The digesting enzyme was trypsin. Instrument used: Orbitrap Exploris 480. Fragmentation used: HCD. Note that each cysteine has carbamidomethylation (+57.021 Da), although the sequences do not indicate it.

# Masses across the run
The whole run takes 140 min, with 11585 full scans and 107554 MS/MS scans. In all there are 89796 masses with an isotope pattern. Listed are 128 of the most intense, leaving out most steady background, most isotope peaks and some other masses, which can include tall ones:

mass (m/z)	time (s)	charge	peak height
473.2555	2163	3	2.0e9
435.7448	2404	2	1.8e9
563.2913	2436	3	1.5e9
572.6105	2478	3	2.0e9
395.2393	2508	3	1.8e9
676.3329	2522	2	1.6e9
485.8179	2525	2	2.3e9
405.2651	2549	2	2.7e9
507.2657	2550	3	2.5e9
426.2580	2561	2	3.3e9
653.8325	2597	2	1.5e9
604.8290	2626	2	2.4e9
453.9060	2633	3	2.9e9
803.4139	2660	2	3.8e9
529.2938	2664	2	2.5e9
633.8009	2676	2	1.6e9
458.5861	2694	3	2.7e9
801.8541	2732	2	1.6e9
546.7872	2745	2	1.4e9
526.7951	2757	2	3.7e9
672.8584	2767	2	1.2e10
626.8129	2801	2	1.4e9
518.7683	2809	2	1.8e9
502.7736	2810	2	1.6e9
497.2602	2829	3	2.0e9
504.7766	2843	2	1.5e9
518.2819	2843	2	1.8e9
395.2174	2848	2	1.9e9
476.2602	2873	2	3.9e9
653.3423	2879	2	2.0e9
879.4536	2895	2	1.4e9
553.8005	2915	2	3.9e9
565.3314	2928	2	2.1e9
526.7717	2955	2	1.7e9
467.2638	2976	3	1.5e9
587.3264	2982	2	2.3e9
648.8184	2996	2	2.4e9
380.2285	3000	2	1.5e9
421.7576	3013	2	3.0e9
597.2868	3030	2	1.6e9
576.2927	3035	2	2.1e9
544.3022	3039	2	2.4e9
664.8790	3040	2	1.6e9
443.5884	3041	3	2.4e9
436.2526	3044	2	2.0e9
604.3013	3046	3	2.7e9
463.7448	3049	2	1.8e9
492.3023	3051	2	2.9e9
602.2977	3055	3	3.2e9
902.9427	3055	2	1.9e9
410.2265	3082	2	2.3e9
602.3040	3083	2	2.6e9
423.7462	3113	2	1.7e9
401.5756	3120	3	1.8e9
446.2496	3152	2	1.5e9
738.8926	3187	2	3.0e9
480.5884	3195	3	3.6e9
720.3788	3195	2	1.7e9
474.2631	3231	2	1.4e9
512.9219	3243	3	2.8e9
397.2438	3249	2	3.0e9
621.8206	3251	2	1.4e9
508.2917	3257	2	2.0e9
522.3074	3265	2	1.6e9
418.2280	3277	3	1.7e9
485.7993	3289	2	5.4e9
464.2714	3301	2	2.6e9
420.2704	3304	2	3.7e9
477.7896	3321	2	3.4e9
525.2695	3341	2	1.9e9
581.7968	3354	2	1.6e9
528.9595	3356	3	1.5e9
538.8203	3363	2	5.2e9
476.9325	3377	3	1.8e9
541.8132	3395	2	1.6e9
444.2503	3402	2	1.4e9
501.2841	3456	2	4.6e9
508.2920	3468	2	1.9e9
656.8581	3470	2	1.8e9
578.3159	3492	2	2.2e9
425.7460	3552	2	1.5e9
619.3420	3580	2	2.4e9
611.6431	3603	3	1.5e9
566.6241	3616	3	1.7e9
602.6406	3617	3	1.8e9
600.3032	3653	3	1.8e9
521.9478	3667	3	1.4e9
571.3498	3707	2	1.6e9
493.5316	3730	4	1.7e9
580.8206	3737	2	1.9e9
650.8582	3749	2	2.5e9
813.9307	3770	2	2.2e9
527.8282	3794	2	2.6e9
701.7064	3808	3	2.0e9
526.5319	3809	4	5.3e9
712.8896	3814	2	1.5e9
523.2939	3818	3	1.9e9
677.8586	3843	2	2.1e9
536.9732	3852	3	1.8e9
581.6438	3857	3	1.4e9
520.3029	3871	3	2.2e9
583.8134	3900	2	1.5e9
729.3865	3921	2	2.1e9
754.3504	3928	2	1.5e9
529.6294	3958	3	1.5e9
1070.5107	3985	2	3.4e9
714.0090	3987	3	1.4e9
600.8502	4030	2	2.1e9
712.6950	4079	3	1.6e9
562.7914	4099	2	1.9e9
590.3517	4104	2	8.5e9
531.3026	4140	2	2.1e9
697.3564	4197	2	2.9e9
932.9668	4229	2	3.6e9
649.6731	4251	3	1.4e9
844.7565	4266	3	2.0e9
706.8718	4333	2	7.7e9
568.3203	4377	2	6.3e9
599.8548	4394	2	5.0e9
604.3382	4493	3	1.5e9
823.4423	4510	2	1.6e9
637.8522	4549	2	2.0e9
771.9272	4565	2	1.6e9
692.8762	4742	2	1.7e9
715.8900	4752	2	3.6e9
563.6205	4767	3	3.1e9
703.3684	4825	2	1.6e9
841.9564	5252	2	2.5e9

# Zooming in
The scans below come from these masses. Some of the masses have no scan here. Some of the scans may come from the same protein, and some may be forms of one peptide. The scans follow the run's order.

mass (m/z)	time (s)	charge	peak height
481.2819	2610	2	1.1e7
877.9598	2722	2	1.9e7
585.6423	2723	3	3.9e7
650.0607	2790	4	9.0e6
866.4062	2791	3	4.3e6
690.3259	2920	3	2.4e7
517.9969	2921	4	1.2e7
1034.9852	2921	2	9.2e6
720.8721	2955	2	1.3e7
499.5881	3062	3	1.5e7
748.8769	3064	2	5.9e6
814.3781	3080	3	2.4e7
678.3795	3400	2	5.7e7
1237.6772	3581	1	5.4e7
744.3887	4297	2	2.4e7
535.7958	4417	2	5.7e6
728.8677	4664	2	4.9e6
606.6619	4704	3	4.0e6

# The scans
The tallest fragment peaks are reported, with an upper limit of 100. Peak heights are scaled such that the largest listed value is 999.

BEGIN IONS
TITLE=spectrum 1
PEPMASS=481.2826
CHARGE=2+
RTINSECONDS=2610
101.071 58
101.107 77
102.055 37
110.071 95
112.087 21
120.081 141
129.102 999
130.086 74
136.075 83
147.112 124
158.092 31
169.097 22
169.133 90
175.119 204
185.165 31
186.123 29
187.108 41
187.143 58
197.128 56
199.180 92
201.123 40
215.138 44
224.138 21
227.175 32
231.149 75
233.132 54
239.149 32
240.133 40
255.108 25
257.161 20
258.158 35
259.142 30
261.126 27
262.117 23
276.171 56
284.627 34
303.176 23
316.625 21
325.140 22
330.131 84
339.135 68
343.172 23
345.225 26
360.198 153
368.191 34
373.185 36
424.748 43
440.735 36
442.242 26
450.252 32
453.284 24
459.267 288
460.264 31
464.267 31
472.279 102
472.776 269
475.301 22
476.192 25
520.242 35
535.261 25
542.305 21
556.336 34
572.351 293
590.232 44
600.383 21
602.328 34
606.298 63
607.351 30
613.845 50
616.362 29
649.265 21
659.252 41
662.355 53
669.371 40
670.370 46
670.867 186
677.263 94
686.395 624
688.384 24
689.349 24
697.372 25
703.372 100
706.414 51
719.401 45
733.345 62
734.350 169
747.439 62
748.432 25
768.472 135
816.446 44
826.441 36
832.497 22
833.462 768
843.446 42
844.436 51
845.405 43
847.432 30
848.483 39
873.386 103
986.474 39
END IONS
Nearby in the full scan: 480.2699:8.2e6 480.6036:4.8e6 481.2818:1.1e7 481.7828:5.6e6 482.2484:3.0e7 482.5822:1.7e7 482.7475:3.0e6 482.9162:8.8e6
Peptide matches:
1. KFNINAVR (confident, 99%)
Peak labels: 101.107 = a1 | 112.087 = imm R-NH3 | 120.081 = imm F | 158.092 = y1-NH3 | 175.119 = y1 | 257.161 = y2-NH3 | 258.158 = b2-H2O | 259.142 = b2-NH3 | 276.171 = b2 | 345.225 = y3 | 373.185 = b3-NH3 | 442.242 = y4-NH3 | 459.267 = y4 | 472.279 = p-H2O++ | 572.351 = y5 | 669.371 = y6-NH3 | 670.370 = b6-H2O | 686.395 = y6 | 688.384 = b6 | 833.462 = y7
Probably co-isolated: RGDM(ox)NSPVLVGGAR, charge 3, m/z 482.25; its peaks: 303.176 = y3 | 360.198 = y4 | 476.192 = b4 | 590.232 = b5 | 677.263 = b6 | 768.472 = y8 | 873.386 = b8 | 986.474 = b9

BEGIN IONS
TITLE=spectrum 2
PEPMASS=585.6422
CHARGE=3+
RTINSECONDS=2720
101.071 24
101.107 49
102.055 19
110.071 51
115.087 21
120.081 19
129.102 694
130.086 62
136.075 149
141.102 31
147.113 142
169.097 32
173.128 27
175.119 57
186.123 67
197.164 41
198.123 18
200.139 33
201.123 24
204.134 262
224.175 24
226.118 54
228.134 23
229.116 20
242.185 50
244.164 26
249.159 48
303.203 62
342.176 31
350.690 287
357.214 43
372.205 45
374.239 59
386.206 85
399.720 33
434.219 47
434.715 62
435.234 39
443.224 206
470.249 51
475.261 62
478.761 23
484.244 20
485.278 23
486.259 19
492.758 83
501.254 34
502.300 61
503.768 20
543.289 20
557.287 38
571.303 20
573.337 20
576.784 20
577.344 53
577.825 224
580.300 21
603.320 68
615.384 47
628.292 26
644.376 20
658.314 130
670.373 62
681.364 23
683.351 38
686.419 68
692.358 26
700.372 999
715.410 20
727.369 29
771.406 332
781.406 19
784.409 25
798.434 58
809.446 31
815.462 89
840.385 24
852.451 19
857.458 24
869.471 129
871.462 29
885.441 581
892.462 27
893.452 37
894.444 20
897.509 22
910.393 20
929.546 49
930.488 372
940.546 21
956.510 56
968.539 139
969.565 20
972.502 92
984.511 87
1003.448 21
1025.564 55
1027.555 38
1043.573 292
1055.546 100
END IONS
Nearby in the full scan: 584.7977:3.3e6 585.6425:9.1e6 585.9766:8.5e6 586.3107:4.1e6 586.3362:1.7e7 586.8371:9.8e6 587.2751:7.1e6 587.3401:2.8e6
Peptide matches:
1. TGRVEDLNVAPQQTAR (confident, 99%)
Peak labels: 101.071 = imm Q | 102.055 = imm E | 175.119 = y1 | 342.176 = y6-NH3++ | 350.690 = y6++ | 386.206 = b7++ | 434.219 = b8-H2O++ | 434.715 = b8-NH3++ | 443.224 = b8++ | 475.261 = y4 | 484.244 = b9-NH3++ | 492.758 = b9++ | 543.289 = b5 | 603.320 = y5 | 658.314 = b6 | 683.351 = y6-NH3 | 700.372 = y6 | 885.441 = b8 | 956.510 = a9 | 984.511 = b9 | 1027.555 = a10 | 1055.546 = b10
Probably co-isolated: KLDEAIQAVGK, charge 2, m/z 586.34; its peaks: 147.113 = y1 | 204.134 = y2 | 242.185 = b2 | 303.203 = y3 | 357.214 = b3 | 374.239 = y4 | 502.300 = y5 | 615.384 = y6 | 670.373 = b6 | 686.419 = y7 | 798.434 = b7 | 815.462 = y8 | 869.471 = b8 | 930.488 = y9 | 968.539 = b9 | 1025.564 = b10 | 1043.573 = y10

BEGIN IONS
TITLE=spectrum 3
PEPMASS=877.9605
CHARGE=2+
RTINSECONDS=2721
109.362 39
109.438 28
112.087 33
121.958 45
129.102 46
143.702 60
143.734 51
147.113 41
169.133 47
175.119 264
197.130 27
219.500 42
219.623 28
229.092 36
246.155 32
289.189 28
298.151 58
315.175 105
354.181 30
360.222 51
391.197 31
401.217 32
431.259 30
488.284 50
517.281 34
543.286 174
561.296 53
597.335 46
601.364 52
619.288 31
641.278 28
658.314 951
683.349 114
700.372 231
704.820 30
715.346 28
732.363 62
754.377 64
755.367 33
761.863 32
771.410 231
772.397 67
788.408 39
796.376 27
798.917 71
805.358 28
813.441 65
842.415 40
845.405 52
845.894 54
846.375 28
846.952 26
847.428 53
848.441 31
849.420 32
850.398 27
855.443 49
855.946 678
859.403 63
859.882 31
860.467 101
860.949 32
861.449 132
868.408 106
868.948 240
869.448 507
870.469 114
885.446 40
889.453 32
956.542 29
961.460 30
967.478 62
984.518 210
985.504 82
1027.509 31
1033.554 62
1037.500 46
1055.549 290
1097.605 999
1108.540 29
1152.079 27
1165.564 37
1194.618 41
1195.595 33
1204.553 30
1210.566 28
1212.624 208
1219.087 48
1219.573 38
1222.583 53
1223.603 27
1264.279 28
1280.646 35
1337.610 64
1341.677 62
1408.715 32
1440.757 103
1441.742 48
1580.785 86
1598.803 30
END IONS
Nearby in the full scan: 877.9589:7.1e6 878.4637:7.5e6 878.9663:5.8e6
The same neutral mass as scan 2, at another charge and at about the same time. Shared peaks include scan 2's b5, b6, b8, b9, b10, y1 and y6.
Peptide matches:
1. TGRVEDLNVAPQQTAR (confident, 99%)
Peak labels: 112.087 = imm R-NH3 | 175.119 = y1 | 246.155 = y2 | 298.151 = b3-NH3 | 315.175 = b3 | 543.286 = b5 | 641.278 = b6-NH3 | 658.314 = b6 | 683.349 = y6-NH3 | 700.372 = y6 | 754.377 = b7-NH3 | 771.410 = b7 | 798.917 = y14++ | 868.408 = b8-NH3 | 868.948 = p-H2O++ | 869.448 = p-NH3++ | 870.469 = y8 | 885.446 = b8 | 967.478 = b9-NH3 | 984.518 = b9 | 1055.549 = b10 | 1097.605 = y10 | 1194.618 = y11-H2O | 1195.595 = y11-NH3 | 1212.624 = y11 | 1280.646 = b12 | 1341.677 = y12 | 1408.715 = b13 | 1440.757 = y13 | 1580.785 = b15

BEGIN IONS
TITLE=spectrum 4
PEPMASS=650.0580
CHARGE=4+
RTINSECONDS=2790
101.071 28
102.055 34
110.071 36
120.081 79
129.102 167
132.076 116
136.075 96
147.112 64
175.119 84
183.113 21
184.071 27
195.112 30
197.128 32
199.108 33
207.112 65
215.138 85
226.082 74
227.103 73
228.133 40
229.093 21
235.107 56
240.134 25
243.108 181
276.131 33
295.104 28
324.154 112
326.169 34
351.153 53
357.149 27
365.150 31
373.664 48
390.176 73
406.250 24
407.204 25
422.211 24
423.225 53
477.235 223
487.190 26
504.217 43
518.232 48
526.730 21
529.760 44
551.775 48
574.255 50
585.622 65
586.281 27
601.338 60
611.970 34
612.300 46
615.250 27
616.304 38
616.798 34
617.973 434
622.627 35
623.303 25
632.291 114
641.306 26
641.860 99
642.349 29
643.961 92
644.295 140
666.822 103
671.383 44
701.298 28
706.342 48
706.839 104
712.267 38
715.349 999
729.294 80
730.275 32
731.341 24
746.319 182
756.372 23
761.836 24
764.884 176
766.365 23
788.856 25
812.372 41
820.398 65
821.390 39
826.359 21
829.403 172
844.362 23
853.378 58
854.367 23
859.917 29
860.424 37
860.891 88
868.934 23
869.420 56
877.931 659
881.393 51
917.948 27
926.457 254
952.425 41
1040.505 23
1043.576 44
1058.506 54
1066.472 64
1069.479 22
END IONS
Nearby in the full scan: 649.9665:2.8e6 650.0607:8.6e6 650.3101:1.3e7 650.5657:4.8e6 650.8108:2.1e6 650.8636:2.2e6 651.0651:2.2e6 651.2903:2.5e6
Peptide matches:
1. NQFQNNPPEVPTENNHVGSYRR (confident, 99%)
Peak labels: 101.071 = imm Q | 102.055 = imm E | 110.071 = imm H | 120.081 = imm F | 136.075 = imm Y | 175.119 = y1 | 195.112 = internal-PP | 197.128 = internal-VP | 199.108 = internal-PT | 226.082 = b2-NH3 | 227.103 = internal-PE | 229.093 = internal-NN | 243.108 = b2 | 324.154 = internal-PPE | 326.169 = internal-PEV | 357.149 = internal-QNN | 390.176 = b3 | 407.204 = internal-SYR | 423.225 = internal-PPEV | 477.235 = y12+++ | 504.217 = internal-FQNN | 518.232 = b4 | 551.775 = y9++ | 585.622 = y15+++ | 615.250 = b5-NH3 | 616.304 = y10++ | 617.973 = y16+++ | 666.822 = y11++ | 706.342 = y12-H2O++ | 706.839 = y12-NH3++ | 715.349 = y12++ | 729.294 = b6-NH3 | 746.319 = b6 | 756.372 = y13-NH3++ | 764.884 = y13++ | 820.398 = y14-H2O++ | 829.403 = y14++ | 869.420 = y15-NH3++ | 877.931 = y15++ | 917.948 = y16-NH3++ | 926.457 = y16++ | 1040.505 = y18++

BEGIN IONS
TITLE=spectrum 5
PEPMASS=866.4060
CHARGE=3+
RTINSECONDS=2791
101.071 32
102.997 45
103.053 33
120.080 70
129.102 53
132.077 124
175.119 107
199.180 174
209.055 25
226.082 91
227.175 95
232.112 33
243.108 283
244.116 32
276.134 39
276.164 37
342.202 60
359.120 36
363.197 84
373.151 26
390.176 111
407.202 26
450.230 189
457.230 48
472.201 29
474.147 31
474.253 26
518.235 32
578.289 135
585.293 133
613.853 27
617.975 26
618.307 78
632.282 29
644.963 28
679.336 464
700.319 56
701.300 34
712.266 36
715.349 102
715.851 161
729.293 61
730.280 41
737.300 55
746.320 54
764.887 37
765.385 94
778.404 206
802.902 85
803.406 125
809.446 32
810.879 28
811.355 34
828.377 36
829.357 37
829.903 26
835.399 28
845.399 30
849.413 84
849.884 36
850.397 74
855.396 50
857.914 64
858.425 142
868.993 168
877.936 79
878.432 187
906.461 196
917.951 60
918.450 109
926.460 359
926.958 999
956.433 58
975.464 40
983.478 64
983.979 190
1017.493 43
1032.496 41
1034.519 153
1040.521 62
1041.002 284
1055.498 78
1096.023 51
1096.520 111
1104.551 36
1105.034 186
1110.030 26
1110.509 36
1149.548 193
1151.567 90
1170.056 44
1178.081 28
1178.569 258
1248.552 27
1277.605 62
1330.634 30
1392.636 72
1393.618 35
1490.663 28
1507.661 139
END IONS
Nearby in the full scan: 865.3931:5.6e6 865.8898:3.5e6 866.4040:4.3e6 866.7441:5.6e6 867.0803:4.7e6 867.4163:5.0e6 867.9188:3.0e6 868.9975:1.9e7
Same neutral mass as scan 4, at another charge and at about the same time. Recurring here: scan 4's b3, b4, b6, y1, y12++, y13++, y15++ and y16++.
Peptide matches:
1. NQFQNNPPEVPTENNHVGSYRR (fairly confident, 90%)
Peak labels: 101.071 = imm Q | 120.080 = imm F | 175.119 = y1 | 226.082 = b2-NH3 | 243.108 = b2 | 373.151 = b3-NH3 | 390.176 = b3 | 518.235 = b4 | 632.282 = b5 | 715.349 = y12++ | 715.851 = y12++ isotope | 729.293 = b6-NH3 | 746.320 = b6 | 764.887 = y13++ | 877.936 = y15++ | 917.951 = y16-NH3++ | 918.450 = y16-NH3++ isotope | 926.460 = y16++ | 983.478 = y17++ | 1096.023 = y19-NH3++ | 1096.520 = y19-NH3++ isotope | 1178.081 = y20++ | 1248.552 = b11-NH3

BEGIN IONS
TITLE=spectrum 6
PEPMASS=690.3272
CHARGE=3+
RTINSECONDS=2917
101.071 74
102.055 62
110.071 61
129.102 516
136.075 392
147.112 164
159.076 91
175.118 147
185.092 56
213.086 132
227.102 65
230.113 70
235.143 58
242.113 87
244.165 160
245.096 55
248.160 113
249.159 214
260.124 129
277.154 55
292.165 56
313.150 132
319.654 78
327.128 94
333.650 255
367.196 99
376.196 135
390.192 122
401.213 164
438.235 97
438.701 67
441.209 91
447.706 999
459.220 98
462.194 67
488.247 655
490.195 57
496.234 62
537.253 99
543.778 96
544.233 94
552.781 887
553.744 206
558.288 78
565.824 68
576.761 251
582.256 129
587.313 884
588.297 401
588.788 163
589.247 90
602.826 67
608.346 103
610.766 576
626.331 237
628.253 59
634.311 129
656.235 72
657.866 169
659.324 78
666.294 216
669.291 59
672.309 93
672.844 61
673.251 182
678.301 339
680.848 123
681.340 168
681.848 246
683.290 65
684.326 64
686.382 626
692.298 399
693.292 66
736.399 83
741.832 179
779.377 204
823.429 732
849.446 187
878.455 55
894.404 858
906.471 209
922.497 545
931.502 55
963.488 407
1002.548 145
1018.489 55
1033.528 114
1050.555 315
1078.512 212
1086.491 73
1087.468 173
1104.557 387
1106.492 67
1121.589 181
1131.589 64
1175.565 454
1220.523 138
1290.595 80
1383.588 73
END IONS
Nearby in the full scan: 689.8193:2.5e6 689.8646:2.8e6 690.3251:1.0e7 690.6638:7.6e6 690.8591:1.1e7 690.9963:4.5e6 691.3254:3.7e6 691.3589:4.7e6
Peptide matches:
1. GADRHEIDPDGGYVVSPER (confident, 99%)
Peak labels: 101.071 = a2 | 102.055 = imm E | 110.071 = imm H | 136.075 = imm Y | 175.118 = y1 | 185.092 = internal-SP | 213.086 = internal-DP | 227.102 = internal-PE | 260.124 = b5-H2O++ | 327.128 = internal-PDGG | 333.650 = b6++ | 390.192 = b7++ | 401.213 = y3 | 438.701 = b8-H2O++ | 447.706 = b8++ | 488.247 = y4 | 490.195 = internal-PDGGY | 496.234 = b9++ | 537.253 = b5 | 553.744 = b10++ | 582.256 = b11++ | 587.313 = y5 | 610.766 = b12++ | 666.294 = b6 | 683.290 = b13-H2O++ | 684.326 = p-H2O+++ | 686.382 = y6 | 692.298 = b13++ | 741.832 = b14++ | 779.377 = b7 | 849.446 = y7 | 894.404 = b8 | 906.471 = y8 | 963.488 = y9 | 1078.512 = y10 | 1106.492 = b10 | 1175.565 = y11 | 1220.523 = b12 | 1290.595 = y12 | 1383.588 = b13
Probably co-isolated: TGTAQVSQGLAGYK, charge 2, m/z 690.86; its peaks: 147.112 = y1 | 159.076 = b2 | 367.196 = y3 | 438.235 = y4 | 459.220 = b5 | 558.288 = b6 | 736.399 = y7 | 823.429 = y8 | 922.497 = y9 | 1050.555 = y10 | 1121.589 = y11

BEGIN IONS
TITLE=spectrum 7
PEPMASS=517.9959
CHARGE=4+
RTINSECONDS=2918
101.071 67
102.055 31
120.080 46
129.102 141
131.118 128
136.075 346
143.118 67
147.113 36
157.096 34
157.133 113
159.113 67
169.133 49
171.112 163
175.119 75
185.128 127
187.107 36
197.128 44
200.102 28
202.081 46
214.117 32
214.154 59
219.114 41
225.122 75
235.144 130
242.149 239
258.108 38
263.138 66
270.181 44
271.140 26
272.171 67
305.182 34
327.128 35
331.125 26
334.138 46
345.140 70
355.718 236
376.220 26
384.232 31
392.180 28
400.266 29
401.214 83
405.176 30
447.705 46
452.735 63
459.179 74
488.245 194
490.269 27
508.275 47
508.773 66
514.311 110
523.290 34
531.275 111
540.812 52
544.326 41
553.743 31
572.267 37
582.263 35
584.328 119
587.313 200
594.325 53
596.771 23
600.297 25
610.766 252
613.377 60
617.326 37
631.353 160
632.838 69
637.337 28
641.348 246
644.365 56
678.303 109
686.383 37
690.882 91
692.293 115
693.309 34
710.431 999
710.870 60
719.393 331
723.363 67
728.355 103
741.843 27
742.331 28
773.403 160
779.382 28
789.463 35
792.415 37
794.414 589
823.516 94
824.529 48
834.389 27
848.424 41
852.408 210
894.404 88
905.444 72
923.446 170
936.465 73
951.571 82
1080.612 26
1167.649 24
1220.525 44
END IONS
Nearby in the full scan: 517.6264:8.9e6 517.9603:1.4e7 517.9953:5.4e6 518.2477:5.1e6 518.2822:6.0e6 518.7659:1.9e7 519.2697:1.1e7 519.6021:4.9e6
The same neutral mass as scan 6, in a different charge state and at about the same time. Shared peaks include scan 6's b12, b12++, b13++, y1, y3, y4, y5 and y6.
Peptide matches:
1. GADRHEIDPDGGYVVSPER (confident, 99%)
Peak labels: 101.071 = a2 | 102.055 = imm E | 136.075 = imm Y | 175.119 = y1 | 401.214 = y3 | 447.705 = b8++ | 488.245 = y4 | 553.743 = b10++ | 587.313 = y5 | 610.766 = b12++ | 686.383 = y6 | 692.293 = b13++ | 779.382 = b7 | 894.404 = b8 | 1220.525 = b12
Probably co-isolated: LGVNSEQIPVNKPR, charge 3, m/z 517.63; its peaks: 171.112 = b2 | 270.181 = b3 | 272.171 = y2 | 400.266 = y3 | 514.311 = y4 | 600.297 = b6 | 613.377 = y5 | 710.431 = y6 | 728.355 = b7 | 823.516 = y7 | 951.571 = y8 | 1080.612 = y9 | 1167.649 = y10

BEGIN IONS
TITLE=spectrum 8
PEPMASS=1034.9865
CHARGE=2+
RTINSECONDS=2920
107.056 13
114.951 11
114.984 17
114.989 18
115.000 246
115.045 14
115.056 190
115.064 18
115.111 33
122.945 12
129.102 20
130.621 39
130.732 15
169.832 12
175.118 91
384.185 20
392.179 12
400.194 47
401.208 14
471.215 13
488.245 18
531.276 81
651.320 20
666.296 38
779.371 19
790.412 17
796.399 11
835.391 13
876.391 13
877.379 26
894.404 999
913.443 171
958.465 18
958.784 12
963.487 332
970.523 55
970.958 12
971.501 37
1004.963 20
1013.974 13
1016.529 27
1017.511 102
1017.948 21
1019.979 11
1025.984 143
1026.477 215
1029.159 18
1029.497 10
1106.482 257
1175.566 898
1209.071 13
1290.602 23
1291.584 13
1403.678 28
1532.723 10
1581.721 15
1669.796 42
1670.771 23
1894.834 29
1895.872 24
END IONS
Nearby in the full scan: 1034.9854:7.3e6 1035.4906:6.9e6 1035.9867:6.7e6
Same neutral mass as scan 6, in a different charge state and at about the same time. The peaks in common include that scan's b8, b10, y1, y3, y4, y9, y11 and y12.
Peptide matches:
1. GADRHEIDPDGGYVVSPER (confident, 99%)
Peak labels: 175.118 = y1 | 384.185 = y3-NH3 | 400.194 = b4 | 401.208 = y3 | 471.215 = y4-NH3 | 488.245 = y4 | 666.296 = b6 | 779.371 = b7 | 835.391 = y15++ | 876.391 = b8-H2O | 877.379 = b8-NH3 | 894.404 = b8 | 913.443 = y16++ | 963.487 = y9 | 970.958 = y17++ | 1025.984 = p-H2O++ | 1026.477 = p-NH3++ | 1106.482 = b10 | 1175.566 = y11 | 1290.602 = y12 | 1403.678 = y13 | 1532.723 = y14 | 1581.721 = b15 | 1669.796 = y15 | 1894.834 = b18

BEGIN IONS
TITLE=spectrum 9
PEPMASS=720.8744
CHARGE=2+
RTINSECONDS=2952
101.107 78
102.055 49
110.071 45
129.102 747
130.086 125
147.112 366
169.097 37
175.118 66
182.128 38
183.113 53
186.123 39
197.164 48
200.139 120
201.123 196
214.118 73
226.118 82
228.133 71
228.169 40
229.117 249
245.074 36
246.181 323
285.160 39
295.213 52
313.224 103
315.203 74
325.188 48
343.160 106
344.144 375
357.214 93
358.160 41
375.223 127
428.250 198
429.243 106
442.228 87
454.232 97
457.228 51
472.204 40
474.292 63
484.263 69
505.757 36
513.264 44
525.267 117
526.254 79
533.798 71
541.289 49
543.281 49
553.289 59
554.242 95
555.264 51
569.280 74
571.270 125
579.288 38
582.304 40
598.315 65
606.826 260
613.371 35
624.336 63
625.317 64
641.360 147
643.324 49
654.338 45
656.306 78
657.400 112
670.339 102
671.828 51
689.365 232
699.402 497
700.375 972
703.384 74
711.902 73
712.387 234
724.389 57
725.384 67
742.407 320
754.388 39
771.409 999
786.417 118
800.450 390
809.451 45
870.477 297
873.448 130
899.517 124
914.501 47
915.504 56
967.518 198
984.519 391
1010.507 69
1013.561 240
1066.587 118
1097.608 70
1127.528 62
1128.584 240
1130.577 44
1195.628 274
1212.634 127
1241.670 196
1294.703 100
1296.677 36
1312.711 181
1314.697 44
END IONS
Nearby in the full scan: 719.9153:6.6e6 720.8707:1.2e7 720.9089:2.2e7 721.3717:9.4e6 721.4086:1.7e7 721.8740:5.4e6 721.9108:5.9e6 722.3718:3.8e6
Relative to scan 2, this peptide measures about 314.17 Da lighter. The peaks in common include scan 2's y1 and y6. Shifted by that mass: that scan's b5 to 229.117 (b2 here), b6 to 344.144 (b3 here), b8 to 571.270 (b5 here), b9 to 670.339 (b6 here).
Peptide matches:
1. VEDLNVAPQQTAR (confident, 99%)
Peak labels: 102.055 = imm E | 175.118 = y1 | 201.123 = a2 | 229.117 = b2 | 343.160 = internal-DLN | 344.144 = b3 | 358.160 = internal-EDL | 442.228 = internal-DLNV | 457.228 = b4 | 472.204 = internal-EDLN | 554.242 = b5-NH3 | 571.270 = b5 | 670.339 = b6 | 700.375 = y6 | 754.388 = y7-NH3 | 771.409 = y7 | 870.477 = y8 | 984.519 = y9 | 1097.608 = y10 | 1212.634 = y11
Probably co-isolated: KALDNVTPQVEVK, charge 2, m/z 720.91; its peaks: 147.112 = y1 | 200.139 = b2 | 246.181 = y2 | 313.224 = b3 | 375.223 = y3 | 428.250 = b4 | 474.292 = y4 | 641.360 = b6 | 699.402 = y6 | 742.407 = b7 | 800.450 = y7 | 899.517 = y8 | 967.518 = b9 | 1013.561 = y9 | 1066.587 = b10 | 1128.584 = y10 | 1195.628 = b11 | 1241.670 = y11 | 1294.703 = b12 | 1312.711 = y12

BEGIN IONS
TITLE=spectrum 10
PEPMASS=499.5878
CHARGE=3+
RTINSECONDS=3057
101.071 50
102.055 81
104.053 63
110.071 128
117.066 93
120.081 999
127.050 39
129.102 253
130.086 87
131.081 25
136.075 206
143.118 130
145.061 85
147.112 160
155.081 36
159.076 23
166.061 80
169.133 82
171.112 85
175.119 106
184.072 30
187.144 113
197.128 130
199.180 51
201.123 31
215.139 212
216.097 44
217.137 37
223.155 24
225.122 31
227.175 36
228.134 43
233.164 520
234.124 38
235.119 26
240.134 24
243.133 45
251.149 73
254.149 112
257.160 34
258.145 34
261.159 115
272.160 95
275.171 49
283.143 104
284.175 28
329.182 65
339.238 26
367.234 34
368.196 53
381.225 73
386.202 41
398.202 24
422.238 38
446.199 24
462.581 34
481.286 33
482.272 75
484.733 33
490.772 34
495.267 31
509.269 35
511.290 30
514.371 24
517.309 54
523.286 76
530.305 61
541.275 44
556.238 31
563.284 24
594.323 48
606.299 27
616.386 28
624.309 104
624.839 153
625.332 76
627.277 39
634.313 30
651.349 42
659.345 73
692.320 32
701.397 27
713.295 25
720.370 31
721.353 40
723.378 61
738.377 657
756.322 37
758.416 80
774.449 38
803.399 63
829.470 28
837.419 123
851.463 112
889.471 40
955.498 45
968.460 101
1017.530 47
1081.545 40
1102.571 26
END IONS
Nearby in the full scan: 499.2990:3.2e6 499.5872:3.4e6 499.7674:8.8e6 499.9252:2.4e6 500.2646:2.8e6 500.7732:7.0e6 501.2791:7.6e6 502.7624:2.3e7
Peptide matches:
1. GSGTILMNVENPHK (confident, 99%)
Peak labels: 102.055 = imm E | 104.053 = imm M | 110.071 = imm H | 117.066 = a2 | 127.050 = b2-H2O | 129.102 = y1-H2O | 130.086 = y1-NH3 | 145.061 = b2 | 147.112 = y1 | 184.072 = b3-H2O | 284.175 = y2 | 381.225 = y3 | 398.202 = b5-H2O | 484.733 = y8++ | 495.267 = y4 | 511.290 = b6-H2O | 541.275 = y9++ | 606.299 = y5-H2O | 624.309 = y5 | 720.370 = y13++ | 723.378 = y6 | 837.419 = y7 | 968.460 = y8 | 1081.545 = y9

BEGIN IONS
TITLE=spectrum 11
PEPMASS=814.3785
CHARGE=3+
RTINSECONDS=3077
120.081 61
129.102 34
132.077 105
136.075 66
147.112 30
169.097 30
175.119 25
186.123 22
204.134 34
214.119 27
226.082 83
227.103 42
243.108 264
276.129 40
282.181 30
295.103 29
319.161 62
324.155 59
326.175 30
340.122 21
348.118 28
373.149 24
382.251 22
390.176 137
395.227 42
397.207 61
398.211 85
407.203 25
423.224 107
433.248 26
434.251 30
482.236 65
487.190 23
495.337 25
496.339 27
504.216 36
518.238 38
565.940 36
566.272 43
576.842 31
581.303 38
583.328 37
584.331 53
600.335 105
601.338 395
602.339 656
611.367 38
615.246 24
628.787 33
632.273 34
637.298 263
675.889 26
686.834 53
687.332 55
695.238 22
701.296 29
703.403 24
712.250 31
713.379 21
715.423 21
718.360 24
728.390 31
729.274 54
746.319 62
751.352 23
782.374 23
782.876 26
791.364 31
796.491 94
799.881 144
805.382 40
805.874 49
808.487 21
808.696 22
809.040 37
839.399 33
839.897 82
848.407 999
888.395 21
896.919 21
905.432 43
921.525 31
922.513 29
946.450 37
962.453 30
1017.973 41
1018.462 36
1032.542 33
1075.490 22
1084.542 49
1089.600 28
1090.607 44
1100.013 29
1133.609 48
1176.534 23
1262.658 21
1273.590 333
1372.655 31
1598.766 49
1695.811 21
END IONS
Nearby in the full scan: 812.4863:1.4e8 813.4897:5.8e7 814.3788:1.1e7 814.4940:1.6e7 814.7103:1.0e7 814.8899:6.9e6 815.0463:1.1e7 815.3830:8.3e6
Against scan 5, the neutral mass is about 156.08 Da lighter. Shared peaks include that scan's b2, b3, b4, b5, b6 and y1. Shifted by that mass, divided by the ion's charge: that scan's y12++ to 637.298 (y11++ here), y13++ to 686.834 (y12++ here), y15++ to 799.881 (y14++ here), y16++ to 848.407 (y15++ here), y17++ to 905.432 (y16++ here).
Peptide matches:
1. NQFQNNPPEVPTENNHVGSYR (confident, 99%)
Peak labels: 120.081 = imm F | 136.075 = imm Y | 175.119 = y1 | 226.082 = b2-NH3 | 227.103 = internal-PE | 243.108 = b2 | 324.155 = internal-PPE | 373.149 = b3-NH3 | 390.176 = b3 | 407.203 = y3-H2O | 423.224 = internal-PPEV | 482.236 = y4 | 504.216 = internal-FQNN | 518.238 = b4 | 581.303 = y5 | 615.246 = b5-NH3 | 628.787 = y11-NH3++ | 632.273 = b5 | 637.298 = y11++ | 686.834 = y12++ | 687.332 = y12++ isotope | 718.360 = y6 | 746.319 = b6 | 751.352 = y13++ | 791.364 = y14-NH3++ | 799.881 = y14++ | 808.696 = p-NH3+++ | 839.399 = y15-H2O++ | 839.897 = y15-NH3++ | 848.407 = y15++ | 896.919 = y16-NH3++ | 905.432 = y16++ | 946.450 = y8 | 962.453 = y17++ | 1017.973 = y18-NH3++ | 1075.490 = y9 | 1100.013 = y19++ | 1176.534 = y10 | 1273.590 = y11 | 1372.655 = y12 | 1598.766 = y14 | 1695.811 = y15

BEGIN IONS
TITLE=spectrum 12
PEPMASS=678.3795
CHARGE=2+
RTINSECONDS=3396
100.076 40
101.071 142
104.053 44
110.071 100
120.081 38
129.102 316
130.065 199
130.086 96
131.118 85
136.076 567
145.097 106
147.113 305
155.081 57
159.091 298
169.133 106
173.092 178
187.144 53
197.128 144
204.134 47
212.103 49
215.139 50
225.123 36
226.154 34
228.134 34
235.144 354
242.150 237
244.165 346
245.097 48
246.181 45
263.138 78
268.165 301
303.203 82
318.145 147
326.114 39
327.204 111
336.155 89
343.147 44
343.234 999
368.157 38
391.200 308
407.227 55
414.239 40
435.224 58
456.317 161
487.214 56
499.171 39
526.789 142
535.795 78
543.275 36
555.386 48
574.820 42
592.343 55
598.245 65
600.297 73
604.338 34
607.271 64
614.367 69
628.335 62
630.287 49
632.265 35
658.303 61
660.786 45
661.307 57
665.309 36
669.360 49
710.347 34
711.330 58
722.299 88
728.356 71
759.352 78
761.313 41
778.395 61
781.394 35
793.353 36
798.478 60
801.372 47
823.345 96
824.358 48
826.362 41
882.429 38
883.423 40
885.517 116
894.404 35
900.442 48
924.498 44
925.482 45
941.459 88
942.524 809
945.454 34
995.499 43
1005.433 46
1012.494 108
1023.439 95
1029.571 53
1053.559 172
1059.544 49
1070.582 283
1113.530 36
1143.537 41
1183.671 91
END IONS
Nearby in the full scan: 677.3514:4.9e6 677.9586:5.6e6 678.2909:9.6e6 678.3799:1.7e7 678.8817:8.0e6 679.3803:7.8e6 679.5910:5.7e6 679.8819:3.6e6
Peptide matches:
1. ATLQGSNEVIPVK (confident, 99%)
Peak labels: 101.071 = imm Q | 129.102 = y1-H2O | 130.086 = y1-NH3 | 145.097 = a2 | 147.113 = y1 | 155.081 = b2-H2O | 169.133 = internal-PV-CO | 173.092 = b2 | 187.144 = internal-TL-CO | 197.128 = internal-PV | 215.139 = internal-TL | 242.150 = internal-LQ | 246.181 = y2 | 268.165 = b3-H2O | 343.234 = y3 | 456.317 = y4 | 526.789 = y10-H2O++ | 535.795 = y10++ | 555.386 = y5 | 592.343 = y11++ | 798.478 = y7 | 801.372 = b8 | 882.429 = b9-H2O | 883.423 = b9-NH3 | 900.442 = b9 | 942.524 = y9 | 1053.559 = y10-NH3 | 1070.582 = y10 | 1183.671 = y11
Probably co-isolated: YVETHYTEWTDTDPM(ox)K, charge 3, m/z 677.96; its peaks: 263.138 = b2 | 391.200 = y3 | 607.271 = y5 | 630.287 = b5 | 722.299 = y6 | 793.353 = b6 | 823.345 = y7 | 894.404 = b7 | 1023.439 = b8

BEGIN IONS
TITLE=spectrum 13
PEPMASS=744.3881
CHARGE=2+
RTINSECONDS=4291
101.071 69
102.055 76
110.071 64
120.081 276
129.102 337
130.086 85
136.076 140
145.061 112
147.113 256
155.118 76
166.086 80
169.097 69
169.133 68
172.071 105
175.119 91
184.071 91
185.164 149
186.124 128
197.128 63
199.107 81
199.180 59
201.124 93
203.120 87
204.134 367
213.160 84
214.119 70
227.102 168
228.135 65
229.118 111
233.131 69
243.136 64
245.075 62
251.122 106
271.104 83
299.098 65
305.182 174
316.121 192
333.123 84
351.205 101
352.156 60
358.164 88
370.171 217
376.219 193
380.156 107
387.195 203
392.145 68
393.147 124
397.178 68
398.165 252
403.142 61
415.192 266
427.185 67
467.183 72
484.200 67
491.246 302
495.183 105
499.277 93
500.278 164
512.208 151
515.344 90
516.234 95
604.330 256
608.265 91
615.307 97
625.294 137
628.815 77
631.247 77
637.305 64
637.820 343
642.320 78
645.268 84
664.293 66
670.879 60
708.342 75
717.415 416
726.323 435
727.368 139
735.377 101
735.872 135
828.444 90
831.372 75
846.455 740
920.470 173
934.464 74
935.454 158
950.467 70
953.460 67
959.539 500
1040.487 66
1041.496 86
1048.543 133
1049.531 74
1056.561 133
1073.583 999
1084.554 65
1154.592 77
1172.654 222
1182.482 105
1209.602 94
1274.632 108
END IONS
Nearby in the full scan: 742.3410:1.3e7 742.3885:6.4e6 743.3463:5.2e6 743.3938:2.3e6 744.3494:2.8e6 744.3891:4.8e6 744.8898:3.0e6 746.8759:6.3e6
Peptide matches:
1. GSGNVNLELLDATGK (confident, 99%)
Peak labels: 102.055 = imm E | 129.102 = y1-H2O | 130.086 = y1-NH3 | 145.061 = b2 | 147.113 = y1 | 172.071 = internal-GN | 184.071 = b3-H2O | 186.124 = y2-H2O | 201.124 = internal-LD-CO | 204.134 = y2 | 214.119 = internal-NV | 228.135 = internal-NL | 229.118 = internal-LD | 243.136 = internal-LE | 299.098 = b4-NH3 | 305.182 = y3 | 316.121 = b4 | 376.219 = y4 | 398.165 = b5-NH3 | 415.192 = b5 | 491.246 = y5 | 512.208 = b6-NH3 | 604.330 = y6 | 625.294 = b7-NH3 | 642.320 = b7 | 717.415 = y7 | 735.377 = p-H2O++ | 735.872 = p-NH3++ | 828.444 = y8-H2O | 846.455 = y8 | 959.539 = y9 | 1056.561 = y10-NH3 | 1073.583 = y10 | 1172.654 = y11

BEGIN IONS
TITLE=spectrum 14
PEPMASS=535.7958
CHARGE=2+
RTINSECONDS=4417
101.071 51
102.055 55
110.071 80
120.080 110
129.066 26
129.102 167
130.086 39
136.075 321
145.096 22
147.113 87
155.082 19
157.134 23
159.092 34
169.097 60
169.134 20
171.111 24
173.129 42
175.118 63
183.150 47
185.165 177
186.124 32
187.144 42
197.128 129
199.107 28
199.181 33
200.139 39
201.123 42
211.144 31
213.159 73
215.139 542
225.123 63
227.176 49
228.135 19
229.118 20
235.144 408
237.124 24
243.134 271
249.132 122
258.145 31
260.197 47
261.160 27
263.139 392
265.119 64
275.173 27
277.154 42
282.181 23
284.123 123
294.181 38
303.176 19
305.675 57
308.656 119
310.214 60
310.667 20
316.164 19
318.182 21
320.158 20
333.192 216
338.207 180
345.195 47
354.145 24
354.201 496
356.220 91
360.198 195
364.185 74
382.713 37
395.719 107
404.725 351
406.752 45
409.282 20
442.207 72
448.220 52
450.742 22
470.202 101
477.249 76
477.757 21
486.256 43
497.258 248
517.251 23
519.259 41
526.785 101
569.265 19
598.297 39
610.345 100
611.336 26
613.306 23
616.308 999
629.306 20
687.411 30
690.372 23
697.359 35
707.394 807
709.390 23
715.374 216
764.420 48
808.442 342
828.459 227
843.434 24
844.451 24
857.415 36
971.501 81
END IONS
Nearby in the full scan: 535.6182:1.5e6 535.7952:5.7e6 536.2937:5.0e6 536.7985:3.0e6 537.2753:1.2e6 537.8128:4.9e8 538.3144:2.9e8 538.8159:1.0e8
Peptide matches:
1. EIIVPADWK (confident, 99%)
Peak labels: 102.055 = a1 | 129.102 = y1-H2O | 130.086 = y1-NH3 | 147.113 = y1 | 159.092 = imm W | 215.139 = a2 | 225.123 = b2-H2O | 243.134 = b2 | 284.123 = internal-PAD | 308.656 = y5++ | 310.214 = internal-IVP | 316.164 = y2-NH3 | 333.192 = y2 | 338.207 = b3-H2O | 356.220 = b3 | 448.220 = y3 | 470.202 = internal-PADW | 519.259 = y4 | 526.785 = p-H2O++ | 598.297 = y5-H2O | 616.308 = y5 | 697.359 = y6-H2O | 715.374 = y6 | 828.459 = y7

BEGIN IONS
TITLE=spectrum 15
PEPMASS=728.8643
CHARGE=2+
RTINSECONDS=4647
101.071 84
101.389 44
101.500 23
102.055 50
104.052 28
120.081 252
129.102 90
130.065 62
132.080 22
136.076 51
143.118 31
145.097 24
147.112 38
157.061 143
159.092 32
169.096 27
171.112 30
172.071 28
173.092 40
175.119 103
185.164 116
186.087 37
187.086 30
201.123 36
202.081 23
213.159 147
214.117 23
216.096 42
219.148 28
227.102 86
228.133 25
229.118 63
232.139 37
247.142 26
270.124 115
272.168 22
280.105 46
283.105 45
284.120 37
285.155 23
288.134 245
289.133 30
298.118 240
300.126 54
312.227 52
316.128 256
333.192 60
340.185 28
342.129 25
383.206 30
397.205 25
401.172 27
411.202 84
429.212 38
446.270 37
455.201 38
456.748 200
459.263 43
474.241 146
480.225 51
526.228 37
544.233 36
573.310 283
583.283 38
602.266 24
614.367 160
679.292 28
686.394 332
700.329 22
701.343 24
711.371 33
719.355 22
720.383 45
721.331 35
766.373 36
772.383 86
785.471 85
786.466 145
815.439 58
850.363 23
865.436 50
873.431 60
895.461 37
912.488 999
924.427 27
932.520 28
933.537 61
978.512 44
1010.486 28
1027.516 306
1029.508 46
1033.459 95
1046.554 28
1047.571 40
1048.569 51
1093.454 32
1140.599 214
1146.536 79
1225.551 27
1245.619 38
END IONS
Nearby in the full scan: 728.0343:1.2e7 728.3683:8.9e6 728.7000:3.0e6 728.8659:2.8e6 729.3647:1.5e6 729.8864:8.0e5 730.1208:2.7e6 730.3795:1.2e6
Peptide matches:
1. EWLDPEINAVNR picked at isotope +1 (confident, 99%)
Peak labels: 102.055 = a1 | 143.118 = internal-AV-CO | 159.092 = imm W | 171.112 = internal-AV | 175.119 = y1 | 186.087 = internal-NA | 201.123 = internal-LD-CO | 214.117 = internal-VN | 227.102 = internal-PE | 228.133 = internal-IN | 229.118 = internal-LD | 285.155 = internal-NAV | 288.134 = a2 | 298.118 = b2-H2O | 316.128 = b2 | 340.185 = internal-PEI | 342.129 = internal-DPE | 411.202 = b3-H2O | 429.212 = b3 | 456.748 = y8++ | 459.263 = y4 | 526.228 = b4-H2O | 573.310 = y5 | 686.394 = y6 | 719.355 = p-H2O++ | 815.439 = y7 | 895.461 = y8-NH3 | 912.488 = y8 | 1010.486 = y9-NH3 | 1027.516 = y9 | 1140.599 = y10

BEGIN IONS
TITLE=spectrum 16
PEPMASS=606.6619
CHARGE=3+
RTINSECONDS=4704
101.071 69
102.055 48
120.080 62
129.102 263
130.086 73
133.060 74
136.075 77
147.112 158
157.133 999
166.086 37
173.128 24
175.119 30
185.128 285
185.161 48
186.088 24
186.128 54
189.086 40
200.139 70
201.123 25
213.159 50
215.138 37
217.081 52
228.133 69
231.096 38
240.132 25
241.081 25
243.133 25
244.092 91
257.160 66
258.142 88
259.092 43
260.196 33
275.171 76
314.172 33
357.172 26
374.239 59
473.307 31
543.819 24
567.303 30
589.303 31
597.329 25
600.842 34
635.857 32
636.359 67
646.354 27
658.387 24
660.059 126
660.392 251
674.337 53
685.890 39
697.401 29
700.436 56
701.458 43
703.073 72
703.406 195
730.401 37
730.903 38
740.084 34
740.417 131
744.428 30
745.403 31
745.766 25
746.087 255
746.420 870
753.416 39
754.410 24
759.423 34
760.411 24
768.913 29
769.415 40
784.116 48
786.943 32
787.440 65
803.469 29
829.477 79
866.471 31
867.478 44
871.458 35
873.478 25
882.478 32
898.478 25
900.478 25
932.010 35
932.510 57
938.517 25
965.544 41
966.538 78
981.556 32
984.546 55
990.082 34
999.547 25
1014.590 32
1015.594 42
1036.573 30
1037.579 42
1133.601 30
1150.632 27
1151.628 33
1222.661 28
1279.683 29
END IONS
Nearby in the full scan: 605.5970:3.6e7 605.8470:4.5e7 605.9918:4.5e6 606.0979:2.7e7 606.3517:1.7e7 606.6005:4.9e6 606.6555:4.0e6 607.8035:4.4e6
Peptide matches:
1. DQLVLNPYKAPAMDLK picked at isotope +2 (leaning, 70%)
2. anything else (doubtful, 30%)
Peak labels: 101.071 = imm Q | 129.102 = y1-H2O | 130.086 = y1-NH3 | 136.075 = imm Y | 147.112 = y1 | 244.092 = b2 | 260.196 = y2 | 357.172 = b3 | 567.303 = y10++ | 730.401 = y13++ | 730.903 = y13++ isotope | 786.943 = y14++ | 787.440 = y14++ isotope | 873.478 = y8 | 1133.601 = y10

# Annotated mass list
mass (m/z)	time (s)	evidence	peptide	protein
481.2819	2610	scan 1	KFNINAVR	Beta-galactosidase (A0A3E4KYS7)
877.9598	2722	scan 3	TGRVEDLNVAPQQTAR	Beta-galactosidase (A0A3E4KYS7)
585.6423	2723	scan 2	TGRVEDLNVAPQQTAR	Beta-galactosidase (A0A3E4KYS7)
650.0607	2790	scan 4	NQFQNNPPEVPTENNHVGSYRR	Beta-galactosidase (A0A3E4KYS7)
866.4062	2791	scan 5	NQFQNNPPEVPTENNHVGSYRR	Beta-galactosidase (A0A3E4KYS7)
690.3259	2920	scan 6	GADRHEIDPDGGYVVSPER	Beta-galactosidase (A0A3E4KYS7)
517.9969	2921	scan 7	GADRHEIDPDGGYVVSPER	Beta-galactosidase (A0A3E4KYS7)
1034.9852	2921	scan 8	GADRHEIDPDGGYVVSPER	Beta-galactosidase (A0A3E4KYS7)
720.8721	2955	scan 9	VEDLNVAPQQTAR	Beta-galactosidase (A0A3E4KYS7)
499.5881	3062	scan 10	GSGTILMNVENPHK	Beta-galactosidase (A0A3E4KYS7)
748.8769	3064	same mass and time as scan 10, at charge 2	GSGTILMNVENPHK	Beta-galactosidase (A0A3E4KYS7)
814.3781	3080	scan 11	NQFQNNPPEVPTENNHVGSYR	Beta-galactosidase (A0A3E4KYS7)
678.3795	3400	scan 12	ATLQGSNEVIPVK	Beta-galactosidase (A0A3E4KYS7)
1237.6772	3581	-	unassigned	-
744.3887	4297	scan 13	GSGNVNLELLDATGK	Beta-galactosidase (A0A3E4KYS7)
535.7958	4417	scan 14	EIIVPADWK	Beta-galactosidase (A0A3E4KYS7)
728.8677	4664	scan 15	EWLDPEINAVNR picked at isotope +1	Beta-galactosidase (A0A3E4KYS7)
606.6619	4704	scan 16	DQLVLNPYKAPAMDLK picked at isotope +2 (uncertain)	Beta-galactosidase (A0A3E4KYS7), if the peptide is right

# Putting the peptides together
- Scans 1, 2, 3, 4, 5, 6, 7, 8, 9, 10, 11, 12, 13, 14 and 15: 11 peptides of Beta-galactosidase (DWX27_15855, A0A3E4KYS7, Bacteroides intestinalis). These scans cover residues 24-35, 122-152, 266-280, 289-302, 315-327, 351-369, 379-386 and 656-671 of its 1031 residues. Scan 16 may belong here too.